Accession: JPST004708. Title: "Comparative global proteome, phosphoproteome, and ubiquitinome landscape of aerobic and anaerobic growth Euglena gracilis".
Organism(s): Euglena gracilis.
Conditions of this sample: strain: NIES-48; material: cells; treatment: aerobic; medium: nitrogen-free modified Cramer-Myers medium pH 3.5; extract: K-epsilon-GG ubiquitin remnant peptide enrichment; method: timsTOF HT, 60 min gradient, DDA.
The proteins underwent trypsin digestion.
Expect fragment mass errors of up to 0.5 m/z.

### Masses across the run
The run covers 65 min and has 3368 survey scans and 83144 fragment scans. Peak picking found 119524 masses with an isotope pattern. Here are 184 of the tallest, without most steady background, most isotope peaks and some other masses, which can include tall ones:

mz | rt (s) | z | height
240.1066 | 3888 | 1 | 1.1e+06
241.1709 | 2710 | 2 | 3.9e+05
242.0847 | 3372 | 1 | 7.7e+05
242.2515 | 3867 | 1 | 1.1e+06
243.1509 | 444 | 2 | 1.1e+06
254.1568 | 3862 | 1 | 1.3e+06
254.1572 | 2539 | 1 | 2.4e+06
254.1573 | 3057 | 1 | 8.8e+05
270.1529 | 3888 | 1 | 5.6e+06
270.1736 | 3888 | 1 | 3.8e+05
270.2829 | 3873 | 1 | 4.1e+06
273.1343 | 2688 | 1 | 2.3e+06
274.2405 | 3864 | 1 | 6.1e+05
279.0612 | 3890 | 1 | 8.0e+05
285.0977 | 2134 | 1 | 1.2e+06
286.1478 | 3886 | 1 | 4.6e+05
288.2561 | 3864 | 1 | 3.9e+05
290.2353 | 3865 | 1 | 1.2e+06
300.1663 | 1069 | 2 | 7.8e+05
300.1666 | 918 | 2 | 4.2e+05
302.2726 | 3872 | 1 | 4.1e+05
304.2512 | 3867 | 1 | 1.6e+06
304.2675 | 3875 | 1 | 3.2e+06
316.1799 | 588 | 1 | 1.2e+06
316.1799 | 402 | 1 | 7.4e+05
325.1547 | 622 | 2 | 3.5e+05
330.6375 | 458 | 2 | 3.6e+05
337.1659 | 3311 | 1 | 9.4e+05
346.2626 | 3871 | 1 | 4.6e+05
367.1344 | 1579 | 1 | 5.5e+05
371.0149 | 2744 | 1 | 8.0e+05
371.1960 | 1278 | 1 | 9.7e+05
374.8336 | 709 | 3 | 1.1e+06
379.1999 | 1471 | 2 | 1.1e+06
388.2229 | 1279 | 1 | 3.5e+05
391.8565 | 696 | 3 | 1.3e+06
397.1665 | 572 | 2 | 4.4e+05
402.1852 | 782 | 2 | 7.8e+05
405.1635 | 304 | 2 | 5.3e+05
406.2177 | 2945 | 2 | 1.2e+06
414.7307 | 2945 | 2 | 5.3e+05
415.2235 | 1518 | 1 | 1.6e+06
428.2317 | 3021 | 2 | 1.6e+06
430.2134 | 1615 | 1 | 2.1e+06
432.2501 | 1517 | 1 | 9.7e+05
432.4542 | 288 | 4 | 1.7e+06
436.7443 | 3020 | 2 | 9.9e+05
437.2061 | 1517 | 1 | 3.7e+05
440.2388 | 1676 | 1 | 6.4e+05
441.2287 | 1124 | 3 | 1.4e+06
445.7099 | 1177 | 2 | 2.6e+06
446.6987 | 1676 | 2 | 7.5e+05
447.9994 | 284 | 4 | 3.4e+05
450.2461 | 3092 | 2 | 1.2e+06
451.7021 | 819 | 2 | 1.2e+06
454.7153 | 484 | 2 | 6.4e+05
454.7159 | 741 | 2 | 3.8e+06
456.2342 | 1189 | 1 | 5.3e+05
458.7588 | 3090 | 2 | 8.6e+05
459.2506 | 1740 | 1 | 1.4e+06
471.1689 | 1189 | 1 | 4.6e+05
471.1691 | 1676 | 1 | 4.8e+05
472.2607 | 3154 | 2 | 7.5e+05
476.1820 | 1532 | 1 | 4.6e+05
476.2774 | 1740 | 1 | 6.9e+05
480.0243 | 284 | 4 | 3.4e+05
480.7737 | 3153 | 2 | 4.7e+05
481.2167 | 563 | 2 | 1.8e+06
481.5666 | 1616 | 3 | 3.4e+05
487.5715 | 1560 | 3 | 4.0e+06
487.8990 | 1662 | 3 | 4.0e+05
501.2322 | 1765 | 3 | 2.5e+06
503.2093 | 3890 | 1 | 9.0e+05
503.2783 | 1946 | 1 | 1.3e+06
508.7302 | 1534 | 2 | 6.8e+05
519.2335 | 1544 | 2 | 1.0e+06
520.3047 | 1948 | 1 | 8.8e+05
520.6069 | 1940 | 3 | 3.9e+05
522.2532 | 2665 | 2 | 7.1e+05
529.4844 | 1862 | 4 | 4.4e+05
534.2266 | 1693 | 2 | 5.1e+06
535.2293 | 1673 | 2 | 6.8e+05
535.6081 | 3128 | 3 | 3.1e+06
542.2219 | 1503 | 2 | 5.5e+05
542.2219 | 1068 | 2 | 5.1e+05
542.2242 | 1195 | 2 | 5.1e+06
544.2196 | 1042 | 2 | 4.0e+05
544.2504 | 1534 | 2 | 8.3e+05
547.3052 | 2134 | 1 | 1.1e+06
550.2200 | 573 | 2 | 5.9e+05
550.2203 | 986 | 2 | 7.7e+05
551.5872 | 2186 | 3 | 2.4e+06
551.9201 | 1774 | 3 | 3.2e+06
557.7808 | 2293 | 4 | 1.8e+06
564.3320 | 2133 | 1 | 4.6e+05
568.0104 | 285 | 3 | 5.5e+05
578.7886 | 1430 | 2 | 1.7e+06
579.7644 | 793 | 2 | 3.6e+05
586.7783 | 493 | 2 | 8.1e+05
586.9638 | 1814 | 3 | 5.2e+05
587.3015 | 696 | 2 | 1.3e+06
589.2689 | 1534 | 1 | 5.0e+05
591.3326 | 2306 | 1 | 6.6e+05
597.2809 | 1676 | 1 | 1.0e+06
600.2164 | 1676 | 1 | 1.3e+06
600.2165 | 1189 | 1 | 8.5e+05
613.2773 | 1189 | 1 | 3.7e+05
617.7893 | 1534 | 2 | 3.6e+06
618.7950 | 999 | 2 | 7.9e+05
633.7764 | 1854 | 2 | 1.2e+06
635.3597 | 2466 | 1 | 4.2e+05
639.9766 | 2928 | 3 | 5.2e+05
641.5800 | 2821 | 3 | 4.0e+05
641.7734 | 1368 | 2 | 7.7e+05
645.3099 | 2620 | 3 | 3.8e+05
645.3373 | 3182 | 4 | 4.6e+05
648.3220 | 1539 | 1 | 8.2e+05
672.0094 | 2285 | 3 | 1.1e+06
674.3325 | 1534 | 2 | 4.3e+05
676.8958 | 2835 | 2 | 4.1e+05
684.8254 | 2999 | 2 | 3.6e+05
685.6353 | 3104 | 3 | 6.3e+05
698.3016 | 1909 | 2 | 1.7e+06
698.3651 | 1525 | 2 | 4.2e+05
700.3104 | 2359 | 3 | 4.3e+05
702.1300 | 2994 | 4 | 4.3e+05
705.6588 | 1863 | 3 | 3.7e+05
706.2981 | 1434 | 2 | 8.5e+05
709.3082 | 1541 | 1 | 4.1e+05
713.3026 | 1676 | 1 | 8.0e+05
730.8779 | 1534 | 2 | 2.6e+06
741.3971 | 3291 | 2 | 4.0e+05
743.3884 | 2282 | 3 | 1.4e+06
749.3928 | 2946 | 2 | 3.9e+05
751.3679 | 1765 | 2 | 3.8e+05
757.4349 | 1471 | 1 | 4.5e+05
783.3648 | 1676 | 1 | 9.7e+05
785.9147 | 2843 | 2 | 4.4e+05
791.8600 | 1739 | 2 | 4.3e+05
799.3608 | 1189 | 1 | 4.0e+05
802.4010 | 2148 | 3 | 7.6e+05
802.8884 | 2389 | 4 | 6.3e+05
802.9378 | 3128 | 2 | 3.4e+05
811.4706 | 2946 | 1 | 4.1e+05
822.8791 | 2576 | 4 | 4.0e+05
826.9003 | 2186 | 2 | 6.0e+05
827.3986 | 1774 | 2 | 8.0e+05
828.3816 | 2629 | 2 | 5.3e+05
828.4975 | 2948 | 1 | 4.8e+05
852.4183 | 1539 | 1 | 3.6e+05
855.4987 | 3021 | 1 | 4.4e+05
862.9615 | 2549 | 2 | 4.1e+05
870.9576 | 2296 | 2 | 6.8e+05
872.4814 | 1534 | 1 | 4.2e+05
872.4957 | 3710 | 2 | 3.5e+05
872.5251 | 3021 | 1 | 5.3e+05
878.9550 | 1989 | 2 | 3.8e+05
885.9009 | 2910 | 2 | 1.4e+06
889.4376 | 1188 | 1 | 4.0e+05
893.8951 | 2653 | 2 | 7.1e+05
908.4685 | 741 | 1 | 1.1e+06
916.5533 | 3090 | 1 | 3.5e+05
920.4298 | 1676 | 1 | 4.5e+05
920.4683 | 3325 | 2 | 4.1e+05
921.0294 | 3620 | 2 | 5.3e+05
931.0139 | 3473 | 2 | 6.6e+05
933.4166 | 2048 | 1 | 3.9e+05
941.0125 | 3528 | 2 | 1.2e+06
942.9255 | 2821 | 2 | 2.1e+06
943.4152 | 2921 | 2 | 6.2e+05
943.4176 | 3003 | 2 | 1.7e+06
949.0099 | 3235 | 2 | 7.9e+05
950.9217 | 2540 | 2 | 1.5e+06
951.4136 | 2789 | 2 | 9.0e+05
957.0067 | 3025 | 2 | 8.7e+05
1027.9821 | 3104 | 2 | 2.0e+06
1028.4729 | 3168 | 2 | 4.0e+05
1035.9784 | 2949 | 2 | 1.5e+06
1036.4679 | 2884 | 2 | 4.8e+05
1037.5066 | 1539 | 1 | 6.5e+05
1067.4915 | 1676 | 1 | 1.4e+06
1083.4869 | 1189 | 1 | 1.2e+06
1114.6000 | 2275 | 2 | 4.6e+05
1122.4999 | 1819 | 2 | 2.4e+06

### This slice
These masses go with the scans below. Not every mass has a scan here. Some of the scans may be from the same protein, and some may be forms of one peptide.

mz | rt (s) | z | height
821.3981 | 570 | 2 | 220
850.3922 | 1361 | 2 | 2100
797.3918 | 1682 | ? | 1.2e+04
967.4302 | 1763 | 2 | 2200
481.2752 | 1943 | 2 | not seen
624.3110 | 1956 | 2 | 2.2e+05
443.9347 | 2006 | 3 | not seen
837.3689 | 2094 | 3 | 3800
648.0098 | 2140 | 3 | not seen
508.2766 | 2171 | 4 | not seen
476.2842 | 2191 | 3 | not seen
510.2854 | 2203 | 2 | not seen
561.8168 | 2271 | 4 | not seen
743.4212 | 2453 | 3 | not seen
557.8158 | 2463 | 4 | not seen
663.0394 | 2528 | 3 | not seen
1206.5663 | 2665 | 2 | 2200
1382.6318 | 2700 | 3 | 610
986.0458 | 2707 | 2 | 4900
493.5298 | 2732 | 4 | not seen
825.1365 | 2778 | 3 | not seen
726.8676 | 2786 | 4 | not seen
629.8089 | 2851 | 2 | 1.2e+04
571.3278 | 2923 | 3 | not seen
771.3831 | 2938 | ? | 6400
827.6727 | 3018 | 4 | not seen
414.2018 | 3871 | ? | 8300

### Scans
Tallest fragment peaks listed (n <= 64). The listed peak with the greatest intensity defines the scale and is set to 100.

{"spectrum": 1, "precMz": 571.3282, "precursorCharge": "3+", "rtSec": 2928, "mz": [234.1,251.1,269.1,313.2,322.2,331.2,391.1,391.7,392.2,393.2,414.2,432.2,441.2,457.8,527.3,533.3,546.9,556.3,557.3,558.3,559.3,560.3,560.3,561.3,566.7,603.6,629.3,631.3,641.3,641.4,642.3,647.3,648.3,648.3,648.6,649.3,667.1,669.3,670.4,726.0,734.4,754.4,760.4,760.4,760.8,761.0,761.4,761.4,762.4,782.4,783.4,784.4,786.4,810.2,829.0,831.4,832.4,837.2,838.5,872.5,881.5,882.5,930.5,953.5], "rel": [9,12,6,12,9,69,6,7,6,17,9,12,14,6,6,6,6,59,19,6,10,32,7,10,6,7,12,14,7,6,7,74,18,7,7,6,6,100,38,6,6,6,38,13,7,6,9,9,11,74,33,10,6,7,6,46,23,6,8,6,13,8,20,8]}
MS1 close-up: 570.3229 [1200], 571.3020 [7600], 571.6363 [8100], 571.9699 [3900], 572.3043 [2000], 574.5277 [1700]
Explained peaks: 669.3 is b6, 647.3 is y7, 782.4 is b7, 331.2 is y3, 556.3 is b5, 831.4 is y9, 670.4 is b6 isotope, 760.4 is y8, 560.3 is y6, 832.4 is y9 isotope, 930.5 is y10, 557.3 is b5 isotope, 648.3 is y7 isotope, 393.2 is b4, 441.2 is b8++, 881.5 is b8, 251.1 is b2, 432.2 is y4, 313.2 is y3-H2O, 629.3 is y7-H2O, 414.2 is y4-H2O, 322.2 is b3, 234.1 is y2, 882.5 is b8 isotope, 391.7 is b7++, 754.4 is a7, 533.3 is b10++
Candidates:
1. HIAAYLLVALSGATPSK (prob. 99%)

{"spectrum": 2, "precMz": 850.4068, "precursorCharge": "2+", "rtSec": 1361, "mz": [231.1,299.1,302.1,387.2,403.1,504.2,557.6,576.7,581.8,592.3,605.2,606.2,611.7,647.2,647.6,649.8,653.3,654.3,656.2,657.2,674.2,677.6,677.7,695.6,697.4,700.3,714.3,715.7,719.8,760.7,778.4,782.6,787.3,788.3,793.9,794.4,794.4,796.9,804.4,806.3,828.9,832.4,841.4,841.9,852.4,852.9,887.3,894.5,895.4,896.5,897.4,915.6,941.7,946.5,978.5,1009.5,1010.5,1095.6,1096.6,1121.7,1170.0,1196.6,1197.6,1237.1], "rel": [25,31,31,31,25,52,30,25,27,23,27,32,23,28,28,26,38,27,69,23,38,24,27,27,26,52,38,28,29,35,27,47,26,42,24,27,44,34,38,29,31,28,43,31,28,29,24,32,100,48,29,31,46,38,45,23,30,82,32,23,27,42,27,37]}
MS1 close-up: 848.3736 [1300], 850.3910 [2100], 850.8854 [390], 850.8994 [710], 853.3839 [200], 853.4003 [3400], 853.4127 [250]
Explained peaks: 895.4 is y6, 1095.6 is y8, 504.2 is b5, 896.5 is y6 isotope, 841.4 is precursor-H2O++, 1196.6 is y9, 674.2 is b7-H2O, 714.3 is y11++, 653.3 is y5, 1096.6 is y8 isotope, 605.2 is b6, 1197.6 is y9 isotope, 581.8 is b10++, 778.4 is y12++, 649.8 is y10++, 787.3 is b8-H2O, 403.1 is b4
Candidates:
1. SGEETTSLK[+114.0429]DYVTR (prob. 99%)

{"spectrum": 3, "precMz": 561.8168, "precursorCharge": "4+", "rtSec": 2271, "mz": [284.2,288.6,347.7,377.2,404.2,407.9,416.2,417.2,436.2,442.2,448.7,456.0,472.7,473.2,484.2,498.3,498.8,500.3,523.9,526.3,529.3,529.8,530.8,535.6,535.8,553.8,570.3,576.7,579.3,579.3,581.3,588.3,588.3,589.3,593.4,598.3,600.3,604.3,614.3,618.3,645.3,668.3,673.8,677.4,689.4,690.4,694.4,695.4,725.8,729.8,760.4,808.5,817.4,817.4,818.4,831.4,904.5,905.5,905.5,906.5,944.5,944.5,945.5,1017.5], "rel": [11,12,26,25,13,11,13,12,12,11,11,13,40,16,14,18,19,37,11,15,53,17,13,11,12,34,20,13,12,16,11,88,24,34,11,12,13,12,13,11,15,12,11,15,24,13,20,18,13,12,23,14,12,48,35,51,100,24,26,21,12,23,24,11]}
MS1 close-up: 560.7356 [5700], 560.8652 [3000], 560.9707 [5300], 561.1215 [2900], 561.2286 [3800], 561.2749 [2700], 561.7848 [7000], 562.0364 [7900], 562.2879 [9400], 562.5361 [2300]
Explained peaks: 904.5 is y9, 588.3 is y5, 529.3 is b9++, 831.4 is b7, 817.4 is y8, 472.7 is b8++, 905.5 is y9 isotope, 689.4 is y6, 944.5 is b8, 760.4 is y7, 498.3 is a4, 526.3 is b4, 404.2 is y3, 416.2 is b7++, 614.3 is b11++ or b18+++, 690.4 is y6 isotope, 579.3 is b5-H2O or b10++, 668.3 is b6, 1017.5 is y10
Candidates:
1. M[+15.9949]KHIAAYLLVALSGATPSKEK (prob. 99%)

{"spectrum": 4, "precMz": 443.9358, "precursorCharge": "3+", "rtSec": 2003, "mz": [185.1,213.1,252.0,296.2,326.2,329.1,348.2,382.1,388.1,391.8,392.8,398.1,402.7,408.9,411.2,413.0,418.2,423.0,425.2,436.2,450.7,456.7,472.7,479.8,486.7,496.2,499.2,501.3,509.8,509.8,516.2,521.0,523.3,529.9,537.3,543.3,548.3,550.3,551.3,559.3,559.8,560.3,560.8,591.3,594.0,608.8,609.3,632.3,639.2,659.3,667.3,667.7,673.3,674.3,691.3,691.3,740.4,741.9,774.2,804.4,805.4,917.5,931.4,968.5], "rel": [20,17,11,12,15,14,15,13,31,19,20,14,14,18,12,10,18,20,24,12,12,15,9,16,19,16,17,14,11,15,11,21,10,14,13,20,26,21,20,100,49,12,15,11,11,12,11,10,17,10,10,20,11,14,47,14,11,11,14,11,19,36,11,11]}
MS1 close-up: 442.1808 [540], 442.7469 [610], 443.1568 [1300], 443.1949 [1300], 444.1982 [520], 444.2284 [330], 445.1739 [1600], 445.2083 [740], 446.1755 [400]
Explained peaks: 559.3 is y9++, 691.3 is y5, 917.5 is y7, 425.2 is y3, 185.1 is a2, 213.1 is b2, 402.7 is y6++, 537.3 is y4-NH3, 608.8 is y10++, 509.8 is y8++ or b9++, 804.4 is y6
Candidates:
1. LVVTLLHELHR (prob. 99%)

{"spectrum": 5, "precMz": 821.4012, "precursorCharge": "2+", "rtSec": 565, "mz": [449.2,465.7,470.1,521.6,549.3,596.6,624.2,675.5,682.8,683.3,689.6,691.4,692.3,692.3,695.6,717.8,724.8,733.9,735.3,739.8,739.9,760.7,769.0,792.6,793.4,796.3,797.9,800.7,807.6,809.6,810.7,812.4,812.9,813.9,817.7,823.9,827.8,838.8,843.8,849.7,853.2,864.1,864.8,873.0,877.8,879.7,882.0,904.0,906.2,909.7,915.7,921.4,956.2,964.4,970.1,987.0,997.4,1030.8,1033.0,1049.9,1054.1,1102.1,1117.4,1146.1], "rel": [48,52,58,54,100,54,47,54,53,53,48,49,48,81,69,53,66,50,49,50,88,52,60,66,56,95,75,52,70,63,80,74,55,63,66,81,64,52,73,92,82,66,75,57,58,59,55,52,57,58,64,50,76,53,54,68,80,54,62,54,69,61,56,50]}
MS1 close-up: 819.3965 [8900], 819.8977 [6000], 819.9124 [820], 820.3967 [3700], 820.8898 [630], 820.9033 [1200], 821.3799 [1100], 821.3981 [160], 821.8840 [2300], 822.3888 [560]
Explained peaks: 812.4 is precursor-H2O++, 792.6 is y6, 921.4 is y7, 449.2 is b4
Candidates:
1. YPSTKSGEETTSLK[+114.0429] (prob. 60%)
2. YPSTK[+114.0429]SGEETTSLK (prob. 30%)

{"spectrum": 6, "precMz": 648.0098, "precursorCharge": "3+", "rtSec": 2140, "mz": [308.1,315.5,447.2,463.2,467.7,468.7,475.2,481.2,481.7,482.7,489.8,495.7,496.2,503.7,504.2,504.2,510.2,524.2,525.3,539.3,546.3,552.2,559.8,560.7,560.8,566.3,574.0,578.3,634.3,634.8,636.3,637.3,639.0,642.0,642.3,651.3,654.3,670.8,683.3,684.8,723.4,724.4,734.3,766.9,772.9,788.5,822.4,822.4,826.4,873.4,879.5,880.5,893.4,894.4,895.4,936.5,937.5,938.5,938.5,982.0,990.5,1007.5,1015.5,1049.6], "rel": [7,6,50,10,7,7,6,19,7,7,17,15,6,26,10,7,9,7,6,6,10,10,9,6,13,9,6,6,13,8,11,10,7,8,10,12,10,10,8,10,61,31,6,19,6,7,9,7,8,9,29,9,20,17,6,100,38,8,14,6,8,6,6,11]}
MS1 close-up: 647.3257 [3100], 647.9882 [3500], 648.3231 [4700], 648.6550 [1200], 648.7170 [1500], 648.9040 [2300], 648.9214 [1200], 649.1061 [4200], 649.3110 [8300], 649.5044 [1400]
Explained peaks: 936.5 is y17++, 723.4 is b5, 724.4 is b5 isotope, 503.7 is b14+++, 481.2 is y10++, 766.9 is y15++, 670.8 is b12++, 559.8 is y12++, 788.5 is y8, 524.2 is y11++
Candidates:
1. AK[+114.0429]PRRTASTAEGPAAESK (prob. 95%)

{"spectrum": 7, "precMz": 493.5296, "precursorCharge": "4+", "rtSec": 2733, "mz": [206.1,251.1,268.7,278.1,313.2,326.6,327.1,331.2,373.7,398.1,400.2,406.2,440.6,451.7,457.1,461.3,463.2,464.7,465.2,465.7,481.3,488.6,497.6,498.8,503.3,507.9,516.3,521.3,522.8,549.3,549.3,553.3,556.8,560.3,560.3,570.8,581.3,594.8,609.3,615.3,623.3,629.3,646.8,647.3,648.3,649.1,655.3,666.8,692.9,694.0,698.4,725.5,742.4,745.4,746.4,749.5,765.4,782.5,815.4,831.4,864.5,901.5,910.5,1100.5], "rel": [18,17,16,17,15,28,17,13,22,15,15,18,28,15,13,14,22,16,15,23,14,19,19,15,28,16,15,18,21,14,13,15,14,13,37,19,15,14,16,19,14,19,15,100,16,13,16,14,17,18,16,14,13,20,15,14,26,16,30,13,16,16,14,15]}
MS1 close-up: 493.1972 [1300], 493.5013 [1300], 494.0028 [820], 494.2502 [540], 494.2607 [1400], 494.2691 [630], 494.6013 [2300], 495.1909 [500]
Compared with scan 1, this peptide measures about 259.13 Da heavier. Shared peaks include that scan's y3, y6, y7 and y9. Shifted by that mass, divided by the ion's charge: scan 1's b3 to 581.3 (b5 here), b5 to 815.4 (b7 here), b7++ to 521.3 (b9++ here), b8++ to 570.8 (b10++ here).
Explained peaks: 647.3 is y7, 560.3 is y6, 815.4 is b7, 503.3 is y5, 326.6 is b6++, 465.7 is y10++, 570.8 is b10++, 629.3 is y7-H2O, 521.3 is b9++, 464.7 is b8++, 648.3 is y7 isotope, 313.2 is y3-H2O, 581.3 is b5, 910.5 is b8-H2O, 331.2 is y3, 831.4 is y9, 742.4 is y8-H2O
Candidates:
1. MKHIAAYLLVALSGATPSK (prob. 99%)

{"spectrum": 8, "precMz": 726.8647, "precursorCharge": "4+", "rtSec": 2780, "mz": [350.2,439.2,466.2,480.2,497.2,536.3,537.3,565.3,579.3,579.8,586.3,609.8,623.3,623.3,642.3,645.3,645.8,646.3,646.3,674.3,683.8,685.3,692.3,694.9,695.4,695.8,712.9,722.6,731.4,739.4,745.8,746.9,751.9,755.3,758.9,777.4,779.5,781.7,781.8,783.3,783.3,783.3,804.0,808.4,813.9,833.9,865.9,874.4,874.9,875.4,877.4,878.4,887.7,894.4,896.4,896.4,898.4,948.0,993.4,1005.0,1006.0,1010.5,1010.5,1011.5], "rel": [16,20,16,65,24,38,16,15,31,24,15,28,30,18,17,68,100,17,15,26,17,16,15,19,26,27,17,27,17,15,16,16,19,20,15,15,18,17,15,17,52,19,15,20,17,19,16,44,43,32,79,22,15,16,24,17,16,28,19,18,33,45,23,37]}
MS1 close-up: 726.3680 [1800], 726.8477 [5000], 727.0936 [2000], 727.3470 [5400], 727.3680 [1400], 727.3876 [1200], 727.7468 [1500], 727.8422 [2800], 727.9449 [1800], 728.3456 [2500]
Explained peaks: 877.4 is y7, 645.3 is y11++, 480.2 is y4, 783.3 is b6, 1010.5 is b8, 874.4 is y16++, 536.3 is b4, 579.3 is b9++, 623.3 is b5, 948.0 is y17++ or b17-H2O++, 695.4 is y12++, 896.4 is b7, 808.4 is b14++, 751.9 is y13++, 993.4 is b8-NH3, 1005.0 is y18++, 350.2 is b3, 537.3 is b4 isotope, 758.9 is b13++
Candidates:
1. HVLWSC[+57.0215]INFGTSNVALIDPYHPAHR (prob. 99%)

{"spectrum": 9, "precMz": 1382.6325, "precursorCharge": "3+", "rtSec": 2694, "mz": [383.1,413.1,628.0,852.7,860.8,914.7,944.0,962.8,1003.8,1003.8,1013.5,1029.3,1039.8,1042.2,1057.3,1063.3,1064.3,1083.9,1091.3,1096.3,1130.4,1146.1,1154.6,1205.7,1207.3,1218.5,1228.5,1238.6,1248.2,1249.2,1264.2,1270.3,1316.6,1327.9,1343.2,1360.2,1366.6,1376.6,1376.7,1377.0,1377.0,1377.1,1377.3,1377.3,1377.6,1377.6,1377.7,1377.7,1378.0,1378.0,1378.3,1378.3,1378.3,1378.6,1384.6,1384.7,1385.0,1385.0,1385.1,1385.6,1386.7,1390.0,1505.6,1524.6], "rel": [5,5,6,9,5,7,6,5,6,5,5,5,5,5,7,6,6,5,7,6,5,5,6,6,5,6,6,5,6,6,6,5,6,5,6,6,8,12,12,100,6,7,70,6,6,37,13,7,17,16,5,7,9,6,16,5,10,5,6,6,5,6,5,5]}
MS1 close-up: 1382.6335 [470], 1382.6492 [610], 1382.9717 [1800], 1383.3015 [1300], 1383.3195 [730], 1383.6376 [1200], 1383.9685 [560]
Explained peaks: 1377.0 is precursor-H2O+++, 1384.6 is y23++, 1057.3 is y8, 1360.2 is b23++, 1327.9 is y22++
Candidates:
1. YC[+57.0215]GQLQMIQEQISNLEAQITDVRQEIEC[+57.0215]QNQEYS (prob. 60%)

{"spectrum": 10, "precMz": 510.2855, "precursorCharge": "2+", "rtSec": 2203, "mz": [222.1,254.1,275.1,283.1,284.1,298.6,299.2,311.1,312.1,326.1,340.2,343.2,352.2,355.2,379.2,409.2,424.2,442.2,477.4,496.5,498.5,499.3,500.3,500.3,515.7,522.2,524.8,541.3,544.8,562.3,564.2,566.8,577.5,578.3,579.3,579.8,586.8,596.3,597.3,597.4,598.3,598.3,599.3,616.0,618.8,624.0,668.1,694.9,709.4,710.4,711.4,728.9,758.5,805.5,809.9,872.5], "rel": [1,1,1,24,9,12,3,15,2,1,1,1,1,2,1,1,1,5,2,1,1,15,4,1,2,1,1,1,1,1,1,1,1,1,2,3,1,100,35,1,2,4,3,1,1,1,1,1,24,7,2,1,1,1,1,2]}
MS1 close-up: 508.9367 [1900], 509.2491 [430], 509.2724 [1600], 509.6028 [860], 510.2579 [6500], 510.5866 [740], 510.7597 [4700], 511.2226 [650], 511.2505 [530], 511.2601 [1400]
Explained peaks: no ion series assigned
Candidates: not identified

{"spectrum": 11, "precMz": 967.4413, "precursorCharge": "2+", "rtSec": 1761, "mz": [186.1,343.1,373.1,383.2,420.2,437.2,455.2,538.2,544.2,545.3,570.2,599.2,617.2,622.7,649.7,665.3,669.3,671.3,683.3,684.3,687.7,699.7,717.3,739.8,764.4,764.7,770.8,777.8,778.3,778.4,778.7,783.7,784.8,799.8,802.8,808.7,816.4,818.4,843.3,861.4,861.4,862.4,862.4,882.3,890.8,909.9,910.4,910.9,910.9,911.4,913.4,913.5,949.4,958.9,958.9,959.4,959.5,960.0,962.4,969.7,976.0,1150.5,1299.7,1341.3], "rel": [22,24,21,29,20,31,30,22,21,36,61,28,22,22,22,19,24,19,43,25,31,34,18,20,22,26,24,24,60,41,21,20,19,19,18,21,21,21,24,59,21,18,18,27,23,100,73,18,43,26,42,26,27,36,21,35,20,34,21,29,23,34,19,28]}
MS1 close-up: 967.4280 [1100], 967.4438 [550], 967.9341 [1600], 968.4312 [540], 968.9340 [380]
Explained peaks: 909.9 is y14++, 570.2 is b4, 778.3 is y6, 861.4 is y13++, 683.3 is b5, 959.4 is precursor-NH3++, 1150.5 is y9, 437.2 is b3-H2O, 455.2 is b3, 684.3 is b5 isotope, 544.2 is y4, 665.3 is b5-H2O
Candidates:
1. DPK[+114.0429]DITNEEYASFYK (prob. 99%)

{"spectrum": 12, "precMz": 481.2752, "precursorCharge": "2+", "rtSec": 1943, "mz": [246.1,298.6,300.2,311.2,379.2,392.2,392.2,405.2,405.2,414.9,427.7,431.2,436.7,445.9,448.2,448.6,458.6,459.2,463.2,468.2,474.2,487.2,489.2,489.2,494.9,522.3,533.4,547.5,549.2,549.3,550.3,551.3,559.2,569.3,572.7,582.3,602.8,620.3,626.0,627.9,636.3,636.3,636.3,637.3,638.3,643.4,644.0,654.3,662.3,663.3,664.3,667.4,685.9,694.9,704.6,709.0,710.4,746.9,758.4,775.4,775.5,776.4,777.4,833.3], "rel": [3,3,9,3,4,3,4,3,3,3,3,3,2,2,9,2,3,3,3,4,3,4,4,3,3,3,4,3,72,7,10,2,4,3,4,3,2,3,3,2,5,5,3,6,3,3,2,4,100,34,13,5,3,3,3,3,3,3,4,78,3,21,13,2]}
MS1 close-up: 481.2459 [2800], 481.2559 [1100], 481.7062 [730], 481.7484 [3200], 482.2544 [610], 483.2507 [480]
Explained peaks: 662.3 is y5, 775.4 is y6, 549.2 is y4, 663.3 is y5 isotope, 448.2 is y3, 300.2 is b3, 758.4 is y6-NH3, 431.2 is y3-NH3
Candidates:
1. SVILTWSR (prob. 90%)

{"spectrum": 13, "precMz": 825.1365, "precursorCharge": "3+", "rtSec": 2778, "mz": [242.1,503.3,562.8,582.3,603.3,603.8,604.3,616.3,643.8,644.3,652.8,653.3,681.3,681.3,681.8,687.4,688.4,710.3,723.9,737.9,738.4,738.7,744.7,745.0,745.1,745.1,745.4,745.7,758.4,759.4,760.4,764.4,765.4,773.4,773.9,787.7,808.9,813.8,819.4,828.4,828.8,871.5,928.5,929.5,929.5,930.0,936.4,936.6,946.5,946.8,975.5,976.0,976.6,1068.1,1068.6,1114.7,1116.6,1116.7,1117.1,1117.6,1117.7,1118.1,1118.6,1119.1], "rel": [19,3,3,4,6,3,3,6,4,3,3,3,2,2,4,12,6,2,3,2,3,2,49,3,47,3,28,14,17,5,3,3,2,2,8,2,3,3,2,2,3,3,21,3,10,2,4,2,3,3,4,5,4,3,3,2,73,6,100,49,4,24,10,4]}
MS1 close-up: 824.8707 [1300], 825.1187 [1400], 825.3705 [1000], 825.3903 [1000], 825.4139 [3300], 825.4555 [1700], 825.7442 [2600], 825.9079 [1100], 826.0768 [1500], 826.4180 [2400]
Explained peaks: 1117.1 is y23++, 744.7 is y23+++, 928.5 is y9, 242.1 is b2, 758.4 is y7, 687.4 is y6, 616.3 is y5, 688.4 is y6 isotope, 759.4 is y7 isotope, 975.5 is y20++, 936.4 is b9, 723.9 is b15++, 1068.1 is y22++, 503.3 is y4, 871.5 is y8, 710.3 is b7, 1114.7 is y11, 773.4 is b16++
Candidates:
1. LQPGQSVLIHAGASSVGIAAIQLSR (prob. 99%)

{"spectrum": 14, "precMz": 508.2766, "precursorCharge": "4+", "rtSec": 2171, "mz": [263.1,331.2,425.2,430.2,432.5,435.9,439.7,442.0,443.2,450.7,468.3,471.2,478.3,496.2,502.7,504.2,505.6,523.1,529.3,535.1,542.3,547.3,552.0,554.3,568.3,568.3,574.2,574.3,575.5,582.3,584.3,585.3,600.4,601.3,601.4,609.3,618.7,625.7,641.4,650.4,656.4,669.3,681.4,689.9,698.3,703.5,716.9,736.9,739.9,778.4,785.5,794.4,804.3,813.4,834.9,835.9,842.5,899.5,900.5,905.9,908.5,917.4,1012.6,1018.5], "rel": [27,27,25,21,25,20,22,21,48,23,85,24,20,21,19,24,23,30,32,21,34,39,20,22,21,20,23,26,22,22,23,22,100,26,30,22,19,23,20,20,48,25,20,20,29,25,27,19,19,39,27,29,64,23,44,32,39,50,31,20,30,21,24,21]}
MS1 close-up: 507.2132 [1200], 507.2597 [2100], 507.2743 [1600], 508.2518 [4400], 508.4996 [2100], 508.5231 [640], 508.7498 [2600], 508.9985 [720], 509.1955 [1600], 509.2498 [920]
Explained peaks: 600.4 is y5, 899.5 is y7, 834.9 is y14++, 842.5 is y6, 542.3 is y9++, 529.3 is y4, 900.5 is y7 isotope, 908.5 is y15++, 601.3 is y5 isotope, 1012.6 is y8, 1018.5 is b9
Candidates:
1. LTFDC[+57.0215]RPGAIGK[+114.0429]ALQLR (prob. 99%)

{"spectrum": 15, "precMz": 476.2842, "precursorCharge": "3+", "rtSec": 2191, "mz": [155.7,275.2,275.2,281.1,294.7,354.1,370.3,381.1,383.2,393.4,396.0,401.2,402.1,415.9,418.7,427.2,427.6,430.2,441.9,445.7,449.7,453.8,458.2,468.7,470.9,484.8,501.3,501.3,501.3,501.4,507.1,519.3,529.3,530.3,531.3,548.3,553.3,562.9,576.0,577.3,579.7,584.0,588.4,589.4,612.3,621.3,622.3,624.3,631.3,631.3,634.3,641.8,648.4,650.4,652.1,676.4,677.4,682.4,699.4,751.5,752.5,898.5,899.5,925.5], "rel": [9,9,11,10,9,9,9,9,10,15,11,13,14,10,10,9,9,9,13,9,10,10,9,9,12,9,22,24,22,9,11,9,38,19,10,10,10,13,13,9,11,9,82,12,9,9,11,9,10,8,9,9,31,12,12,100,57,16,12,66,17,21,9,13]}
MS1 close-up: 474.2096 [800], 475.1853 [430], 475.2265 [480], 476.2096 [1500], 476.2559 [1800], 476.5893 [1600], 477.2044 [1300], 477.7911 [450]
Explained peaks: 676.4 is b6, 588.4 is y5, 751.5 is y6, 677.4 is b6 isotope, 529.3 is b5, 501.3 is y4, 898.5 is y7, 752.5 is y6 isotope, 650.4 is y11++, 589.4 is y5 isotope, 275.2 is y2, 449.7 is y7++, 370.3 is y3-H2O, 621.3 is y10++, 899.5 is y7 isotope, 430.2 is b4
Candidates:
1. KGPFVFYSLIKK (prob. 99%)

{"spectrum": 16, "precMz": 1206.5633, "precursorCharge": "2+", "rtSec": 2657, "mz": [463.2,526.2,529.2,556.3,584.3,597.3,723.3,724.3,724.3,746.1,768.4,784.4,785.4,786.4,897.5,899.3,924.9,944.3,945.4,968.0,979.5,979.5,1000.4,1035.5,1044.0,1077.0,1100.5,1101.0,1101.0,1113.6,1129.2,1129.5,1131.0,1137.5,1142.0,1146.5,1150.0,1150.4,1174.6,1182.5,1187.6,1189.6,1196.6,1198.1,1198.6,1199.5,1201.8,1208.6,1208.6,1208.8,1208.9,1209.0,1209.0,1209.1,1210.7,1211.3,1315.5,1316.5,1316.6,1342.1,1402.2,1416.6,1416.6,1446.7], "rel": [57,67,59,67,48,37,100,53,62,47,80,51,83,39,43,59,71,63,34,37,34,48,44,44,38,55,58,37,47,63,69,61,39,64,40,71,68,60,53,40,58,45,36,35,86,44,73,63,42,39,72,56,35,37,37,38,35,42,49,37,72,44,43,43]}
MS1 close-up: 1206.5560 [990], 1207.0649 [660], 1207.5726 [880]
Explained peaks: 723.3 is y6, 1150.0 is y20++, 1129.5 is y9, 1100.5 is y19++, 724.3 is y6 isotope, 784.4 is b7, 1416.6 is y12, 1446.7 is b13, 897.5 is b8, 1315.5 is y11
Candidates:
1. IVNSPC[+57.0215]ILVTGEYGWSANM[+15.9949]ER (prob. 99%)

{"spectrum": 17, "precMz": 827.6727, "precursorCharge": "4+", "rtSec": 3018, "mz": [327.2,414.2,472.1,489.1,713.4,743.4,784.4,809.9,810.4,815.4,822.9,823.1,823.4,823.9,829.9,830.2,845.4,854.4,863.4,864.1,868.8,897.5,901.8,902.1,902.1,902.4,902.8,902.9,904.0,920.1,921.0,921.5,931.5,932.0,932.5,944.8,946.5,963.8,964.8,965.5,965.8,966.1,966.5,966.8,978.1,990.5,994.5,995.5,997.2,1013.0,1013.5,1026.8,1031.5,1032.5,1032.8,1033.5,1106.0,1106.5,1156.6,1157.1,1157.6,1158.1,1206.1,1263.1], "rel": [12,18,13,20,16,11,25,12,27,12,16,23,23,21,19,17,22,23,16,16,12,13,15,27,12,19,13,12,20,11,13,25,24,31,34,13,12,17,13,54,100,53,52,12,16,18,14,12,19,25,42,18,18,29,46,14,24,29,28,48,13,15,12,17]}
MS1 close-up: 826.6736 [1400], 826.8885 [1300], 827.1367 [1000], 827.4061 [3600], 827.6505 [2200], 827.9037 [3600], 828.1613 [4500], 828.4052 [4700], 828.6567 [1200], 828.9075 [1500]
Explained peaks: 965.8 is y25+++, 1032.8 is y27+++, 1013.5 is y17++, 932.0 is y16++, 1106.5 is y19++, 1156.6 is y20++, 810.4 is y14++, 784.4 is b7, 823.4 is precursor-H2O++++, 845.4 is b15++, 414.2 is b4, 897.5 is b8, 1206.1 is y21++, 327.2 is b3
Candidates:
1. IVNSPC[+57.0215]ILVTGEYGWSANMERIMKAQALR (prob. 90%)

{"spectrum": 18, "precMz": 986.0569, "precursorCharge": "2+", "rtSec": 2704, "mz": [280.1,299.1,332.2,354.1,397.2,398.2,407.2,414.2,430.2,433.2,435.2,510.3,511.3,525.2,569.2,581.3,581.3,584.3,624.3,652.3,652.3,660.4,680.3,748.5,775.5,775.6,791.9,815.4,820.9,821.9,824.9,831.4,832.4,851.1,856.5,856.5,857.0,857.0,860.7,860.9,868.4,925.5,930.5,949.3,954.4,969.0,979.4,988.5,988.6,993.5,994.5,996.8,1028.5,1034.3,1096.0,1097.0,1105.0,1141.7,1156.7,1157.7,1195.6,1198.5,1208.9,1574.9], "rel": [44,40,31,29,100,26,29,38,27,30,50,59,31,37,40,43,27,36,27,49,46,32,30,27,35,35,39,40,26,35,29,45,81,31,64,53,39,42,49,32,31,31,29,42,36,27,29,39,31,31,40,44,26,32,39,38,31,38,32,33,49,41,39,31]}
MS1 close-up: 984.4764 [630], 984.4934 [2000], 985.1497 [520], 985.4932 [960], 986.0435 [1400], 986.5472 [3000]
The same neutral mass as scan 7, at another charge and at about the same time. The peaks in common include scan 7's b5, b7 and y9.
Explained peaks: 397.2 is b3, 856.5 is y17++, 510.3 is b4, 652.3 is b6, 831.4 is y9, 581.3 is b5, 815.4 is b7, 1156.7 is y12, 660.4 is y13++, 1574.9 is y16, 407.2 is y9-H2O++, 930.5 is y10, 624.3 is a6, 820.9 is b16++, 398.2 is b3 isotope
Candidates:
1. MKHIAAYLLVALSGATPSK (prob. 99%)

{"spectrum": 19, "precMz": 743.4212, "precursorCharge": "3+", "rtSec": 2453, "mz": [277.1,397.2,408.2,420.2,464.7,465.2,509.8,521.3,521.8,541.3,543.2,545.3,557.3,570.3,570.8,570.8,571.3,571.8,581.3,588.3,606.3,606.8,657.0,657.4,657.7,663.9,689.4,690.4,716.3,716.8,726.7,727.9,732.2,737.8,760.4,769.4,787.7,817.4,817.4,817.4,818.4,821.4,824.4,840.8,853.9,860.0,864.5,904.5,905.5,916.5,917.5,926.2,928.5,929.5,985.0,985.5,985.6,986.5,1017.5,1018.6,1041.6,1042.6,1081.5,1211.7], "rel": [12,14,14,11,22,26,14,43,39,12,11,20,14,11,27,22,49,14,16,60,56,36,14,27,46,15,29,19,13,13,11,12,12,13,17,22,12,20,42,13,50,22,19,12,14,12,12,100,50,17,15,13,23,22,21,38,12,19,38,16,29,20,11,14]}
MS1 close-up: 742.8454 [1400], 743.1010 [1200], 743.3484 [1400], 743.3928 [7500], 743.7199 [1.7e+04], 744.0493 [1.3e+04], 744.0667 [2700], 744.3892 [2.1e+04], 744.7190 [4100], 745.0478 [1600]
Against scan 3, the neutral mass is about 16.00 Da lighter. Recurring here: scan 3's y5, y6, y7, y8, y9 and y10. Shifted by that mass, divided by the ion's charge: that scan's b7++ to 408.2, b8 to 928.5, b8++ to 464.7, b9++ to 521.3.
Explained peaks: 904.5 is y9, 588.3 is y5, 606.3 is b11++, 905.5 is y9 isotope, 521.3 is b9++, 817.4 is y8, 1017.5 is y10, 985.5 is y19++, 689.4 is y6, 1041.6 is b9 or b20++, 657.4 is y19+++, 570.8 is b10++, 928.5 is b8, 821.4 is b16++, 464.7 is b8++, 545.3 is y11++, 824.4 is y16++, 760.4 is y7, 916.5 is y18++, 1018.6 is y10 isotope, 581.3 is b5, 509.8 is y10++, 397.2 is b3, 408.2 is b7++, 1211.7 is b11, 860.0 is y17++, 570.3 is y5-H2O
Candidates:
1. MKHIAAYLLVALSGATPSKEK (prob. 99%)

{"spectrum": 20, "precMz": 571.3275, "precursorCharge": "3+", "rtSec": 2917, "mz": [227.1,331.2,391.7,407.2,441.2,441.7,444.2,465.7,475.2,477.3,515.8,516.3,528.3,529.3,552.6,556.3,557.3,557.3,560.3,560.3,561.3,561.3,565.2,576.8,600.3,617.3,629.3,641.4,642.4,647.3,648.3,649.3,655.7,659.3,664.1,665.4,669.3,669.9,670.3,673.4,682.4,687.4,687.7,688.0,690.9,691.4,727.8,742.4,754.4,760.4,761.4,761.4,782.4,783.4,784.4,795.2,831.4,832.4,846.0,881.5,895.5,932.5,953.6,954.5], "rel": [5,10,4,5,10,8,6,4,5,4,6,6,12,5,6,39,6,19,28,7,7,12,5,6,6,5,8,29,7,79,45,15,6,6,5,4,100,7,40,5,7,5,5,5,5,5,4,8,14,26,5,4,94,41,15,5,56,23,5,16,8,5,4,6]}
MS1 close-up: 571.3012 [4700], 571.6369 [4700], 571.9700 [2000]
Same precursor as scan 1 and at about the same time. Shared peaks include scan 1's b7++, b8, b8++, y3, y6, y7, y8 and y9.
Explained peaks: 669.3 is b6, 782.4 is b7, 647.3 is y7, 831.4 is y9, 556.3 is b5, 641.4 is a6 or b13++, 560.3 is y6, 760.4 is y8, 832.4 is y9 isotope, 881.5 is b8, 754.4 is a7, 528.3 is a5, 331.2 is y3, 441.2 is b8++, 629.3 is y7-H2O, 742.4 is y8-H2O, 557.3 is b5 isotope, 576.8 is b11++, 761.4 is y8 isotope, 691.4 is b14++, 391.7 is b7++, 465.7 is y10++
Candidates:
1. HIAAYLLVALSGATPSK (prob. 99%)

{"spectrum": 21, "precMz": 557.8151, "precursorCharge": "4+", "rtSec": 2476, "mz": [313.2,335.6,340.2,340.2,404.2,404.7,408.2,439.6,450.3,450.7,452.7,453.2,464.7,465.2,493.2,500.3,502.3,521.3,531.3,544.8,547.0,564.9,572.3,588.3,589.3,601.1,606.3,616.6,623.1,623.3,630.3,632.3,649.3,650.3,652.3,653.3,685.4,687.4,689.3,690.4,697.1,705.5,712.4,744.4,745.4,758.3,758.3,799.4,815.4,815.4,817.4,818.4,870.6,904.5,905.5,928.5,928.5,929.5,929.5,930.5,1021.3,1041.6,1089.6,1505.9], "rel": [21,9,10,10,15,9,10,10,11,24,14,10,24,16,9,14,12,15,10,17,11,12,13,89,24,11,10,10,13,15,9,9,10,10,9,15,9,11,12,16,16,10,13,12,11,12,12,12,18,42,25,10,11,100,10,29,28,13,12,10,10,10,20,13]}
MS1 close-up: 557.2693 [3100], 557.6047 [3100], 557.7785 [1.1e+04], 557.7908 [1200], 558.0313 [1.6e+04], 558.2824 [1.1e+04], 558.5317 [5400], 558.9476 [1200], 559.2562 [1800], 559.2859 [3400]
The same neutral mass as scan 19, at another charge and at about the same time. Shared peaks include that scan's b8, b8++, b9++, b11++, y5, y6, y8 and y9.
Explained peaks: 904.5 is y9, 588.3 is y5, 815.4 is b7, 928.5 is b8, 817.4 is y8, 589.3 is y5 isotope, 464.7 is b8++, 544.8 is y11++, 521.3 is b9++, 404.2 is y3, 452.7 is y9++, 689.3 is y6, 799.4 is y8-H2O, 905.5 is y9 isotope, 340.2 is y10+++, 606.3 is b11++, 1041.6 is b9 or b20++, 408.2 is b7++, 818.4 is y8 isotope, 493.2 is b4-NH3, 652.3 is b6
Candidates:
1. MKHIAAYLLVALSGATPSKEK (prob. 99%)

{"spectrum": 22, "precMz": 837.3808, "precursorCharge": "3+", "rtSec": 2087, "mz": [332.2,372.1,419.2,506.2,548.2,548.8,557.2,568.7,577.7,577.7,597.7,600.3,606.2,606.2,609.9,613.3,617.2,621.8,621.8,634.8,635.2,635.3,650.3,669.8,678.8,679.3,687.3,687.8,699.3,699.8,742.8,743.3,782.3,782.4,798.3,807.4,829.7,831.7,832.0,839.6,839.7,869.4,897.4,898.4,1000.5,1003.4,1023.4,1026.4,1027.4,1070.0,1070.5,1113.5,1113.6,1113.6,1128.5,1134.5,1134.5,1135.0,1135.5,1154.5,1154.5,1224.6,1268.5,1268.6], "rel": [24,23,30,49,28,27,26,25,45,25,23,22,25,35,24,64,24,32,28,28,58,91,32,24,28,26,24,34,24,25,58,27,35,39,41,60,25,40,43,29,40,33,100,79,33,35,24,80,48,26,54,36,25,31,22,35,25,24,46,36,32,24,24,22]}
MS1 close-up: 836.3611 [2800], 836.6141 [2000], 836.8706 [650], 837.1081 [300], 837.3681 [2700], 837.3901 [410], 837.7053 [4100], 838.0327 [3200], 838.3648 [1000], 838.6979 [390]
Explained peaks: 897.4 is y9, 635.3 is y7, 1026.4 is y10, 807.4 is b14++, 742.8 is b13++, 1070.5 is y20++, 506.2 is y6, 1027.4 is y10 isotope, 577.7 is y11++, 831.7 is precursor-H2O+++, 782.4 is y8, 1154.5 is y11, 1113.5 is b9, 606.2 is y12++, 1134.5 is y21++, 1003.4 is b17++, 1000.5 is b8, 869.4 is y17++ or b7-H2O, 650.3 is b11++, 621.8 is b10++, 419.2 is y5, 678.8 is b12++, 634.8 is y13++, 557.2 is b9++, 699.8 is y14++, 568.7 is y11-H2O++, 669.8 is b12-H2O++, 617.2 is y7-H2O, 1268.5 is y13, 1224.6 is b10-H2O, 332.2 is y4, 372.1 is b3
Candidates:
1. EIETYHNLLEGGQEDFESSGAGK (prob. 99%)

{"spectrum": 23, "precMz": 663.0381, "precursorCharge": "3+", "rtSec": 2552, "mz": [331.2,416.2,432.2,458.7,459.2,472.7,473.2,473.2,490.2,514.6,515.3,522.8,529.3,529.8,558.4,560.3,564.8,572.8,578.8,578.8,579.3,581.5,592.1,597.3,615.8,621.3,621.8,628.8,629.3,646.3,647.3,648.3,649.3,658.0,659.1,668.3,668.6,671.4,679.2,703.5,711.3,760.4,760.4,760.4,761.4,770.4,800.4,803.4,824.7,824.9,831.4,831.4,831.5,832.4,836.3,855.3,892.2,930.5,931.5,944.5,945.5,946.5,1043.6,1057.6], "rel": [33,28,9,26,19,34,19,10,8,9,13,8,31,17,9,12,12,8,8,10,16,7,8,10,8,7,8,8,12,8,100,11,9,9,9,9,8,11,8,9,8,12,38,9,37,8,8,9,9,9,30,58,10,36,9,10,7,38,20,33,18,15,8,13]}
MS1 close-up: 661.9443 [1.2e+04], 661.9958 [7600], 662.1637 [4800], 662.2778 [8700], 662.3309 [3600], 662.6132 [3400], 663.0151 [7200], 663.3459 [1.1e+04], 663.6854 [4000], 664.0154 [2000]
Relative to scan 18, the neutral mass is about 15.99 Da heavier. Recurring here: scan 18's y10. Moved by the same mass: that scan's b5 to 597.3, b6 to 668.3.
Explained peaks: 647.3 is y7, 760.4 is y8, 930.5 is y10, 472.7 is b8++, 944.5 is b8, 331.2 is y3, 529.3 is b9++, 831.4 is y9 or b7, 416.2 is y9++ or b7++, 931.5 is y10 isotope, 945.5 is b8 isotope, 1057.6 is b9, 629.3 is y7-H2O, 560.3 is y6, 648.3 is y7 isotope, 671.4 is b12++, 597.3 is b5, 668.3 is b6, 803.4 is a7, 432.2 is y4, 522.8 is y11++, 1043.6 is y11, 578.8 is y12++ or b10++
Candidates:
1. M[+15.9949]KHIAAYLLVALSGATPSK (prob. 99%)

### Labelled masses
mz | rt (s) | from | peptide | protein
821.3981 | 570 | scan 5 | YPSTKSGEETTSLK[+114.0429] (site uncertain) | Heat shock protein 90 (Q6WGI6)
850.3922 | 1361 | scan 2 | SGEETTSLK[+114.0429]DYVTR | Heat shock protein 90 (Q6WGI6)
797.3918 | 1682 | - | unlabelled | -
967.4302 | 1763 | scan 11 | DPK[+114.0429]DITNEEYASFYK | Heat shock protein 90 (Q6WGI6)
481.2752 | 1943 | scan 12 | SVILTWSR | rps19
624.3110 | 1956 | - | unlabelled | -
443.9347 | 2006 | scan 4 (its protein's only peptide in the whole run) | LVVTLLHELHR | Putative 3-ketoacyl-CoA thiolase (A0A0F7R290) (rests on one peptide)
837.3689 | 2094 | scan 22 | EIETYHNLLEGGQEDFESSGAGK | KRT9 of Homo sapiens (or a close relative), a contaminant
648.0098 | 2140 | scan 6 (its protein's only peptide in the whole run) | AK[+114.0429]PRRTASTAEGPAAESK | INFB (rests on one peptide)
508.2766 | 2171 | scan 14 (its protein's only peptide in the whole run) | LTFDC[+57.0215]RPGAIGK[+114.0429]ALQLR | MATX (rests on one peptide)
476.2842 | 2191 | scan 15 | KGPFVFYSLIKK | rps19
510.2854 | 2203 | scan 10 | unlabelled | -
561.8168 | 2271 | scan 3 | M[+15.9949]KHIAAYLLVALSGATPSKEK | 60S large subunit ribosomal protein P2 (A0A7L5NVS3)
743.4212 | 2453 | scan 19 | MKHIAAYLLVALSGATPSKEK | 60S large subunit ribosomal protein P2 (A0A7L5NVS3)
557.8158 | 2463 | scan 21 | MKHIAAYLLVALSGATPSKEK | 60S large subunit ribosomal protein P2 (A0A7L5NVS3)
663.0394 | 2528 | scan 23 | M[+15.9949]KHIAAYLLVALSGATPSK | 60S large subunit ribosomal protein P2 (A0A7L5NVS3)
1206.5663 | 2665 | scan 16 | IVNSPC[+57.0215]ILVTGEYGWSANM[+15.9949]ER | Heat shock protein 90 (Q6WGI6)
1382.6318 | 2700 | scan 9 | YC[+57.0215]GQLQMIQEQISNLEAQITDVRQEIEC[+57.0215]QNQEYS (uncertain) | KRT9 of Homo sapiens (or a close relative), a contaminant, if the peptide is right
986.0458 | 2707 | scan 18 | MKHIAAYLLVALSGATPSK | 60S large subunit ribosomal protein P2 (A0A7L5NVS3)
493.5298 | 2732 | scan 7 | MKHIAAYLLVALSGATPSK | 60S large subunit ribosomal protein P2 (A0A7L5NVS3)
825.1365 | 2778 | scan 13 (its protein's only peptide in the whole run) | LQPGQSVLIHAGASSVGIAAIQLSR | Oxidoreductase (Q27SQ3) (rests on one peptide)
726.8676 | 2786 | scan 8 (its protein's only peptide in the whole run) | HVLWSC[+57.0215]INFGTSNVALIDPYHPAHR | 60S large subunit ribosomal protein Egr1 variant 2 (A0A7L5NZZ1) (rests on one peptide)
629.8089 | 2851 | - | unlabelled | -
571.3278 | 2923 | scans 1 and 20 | HIAAYLLVALSGATPSK | 60S large subunit ribosomal protein P2 (A0A7L5NVS3)
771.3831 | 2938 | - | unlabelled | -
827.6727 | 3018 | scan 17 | IVNSPC[+57.0215]ILVTGEYGWSANMERIMKAQALR | Heat shock protein 90 (Q6WGI6)
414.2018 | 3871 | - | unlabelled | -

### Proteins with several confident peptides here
- Scans 1, 3, 7, 18, 19, 20, 21 and 23: 3 peptides of 60S large subunit ribosomal protein P2 (A0A7L5NVS3, Euglena gracilis). These scans cover residues 1-21 of its 111 residues.
- Scans 2, 5, 11, 16 and 17: 5 peptides of Heat shock protein 90 (Q6WGI6, Euglena gracilis). These scans cover residues 248-262, 413-431 and 540-568 of its 638 residues.
- Scans 12 and 15: 2 peptides of Small ribosomal subunit protein uS19c (rps19, P19170, Euglena gracilis). These scans cover residues 7-18 and 29-36 of its 94 residues.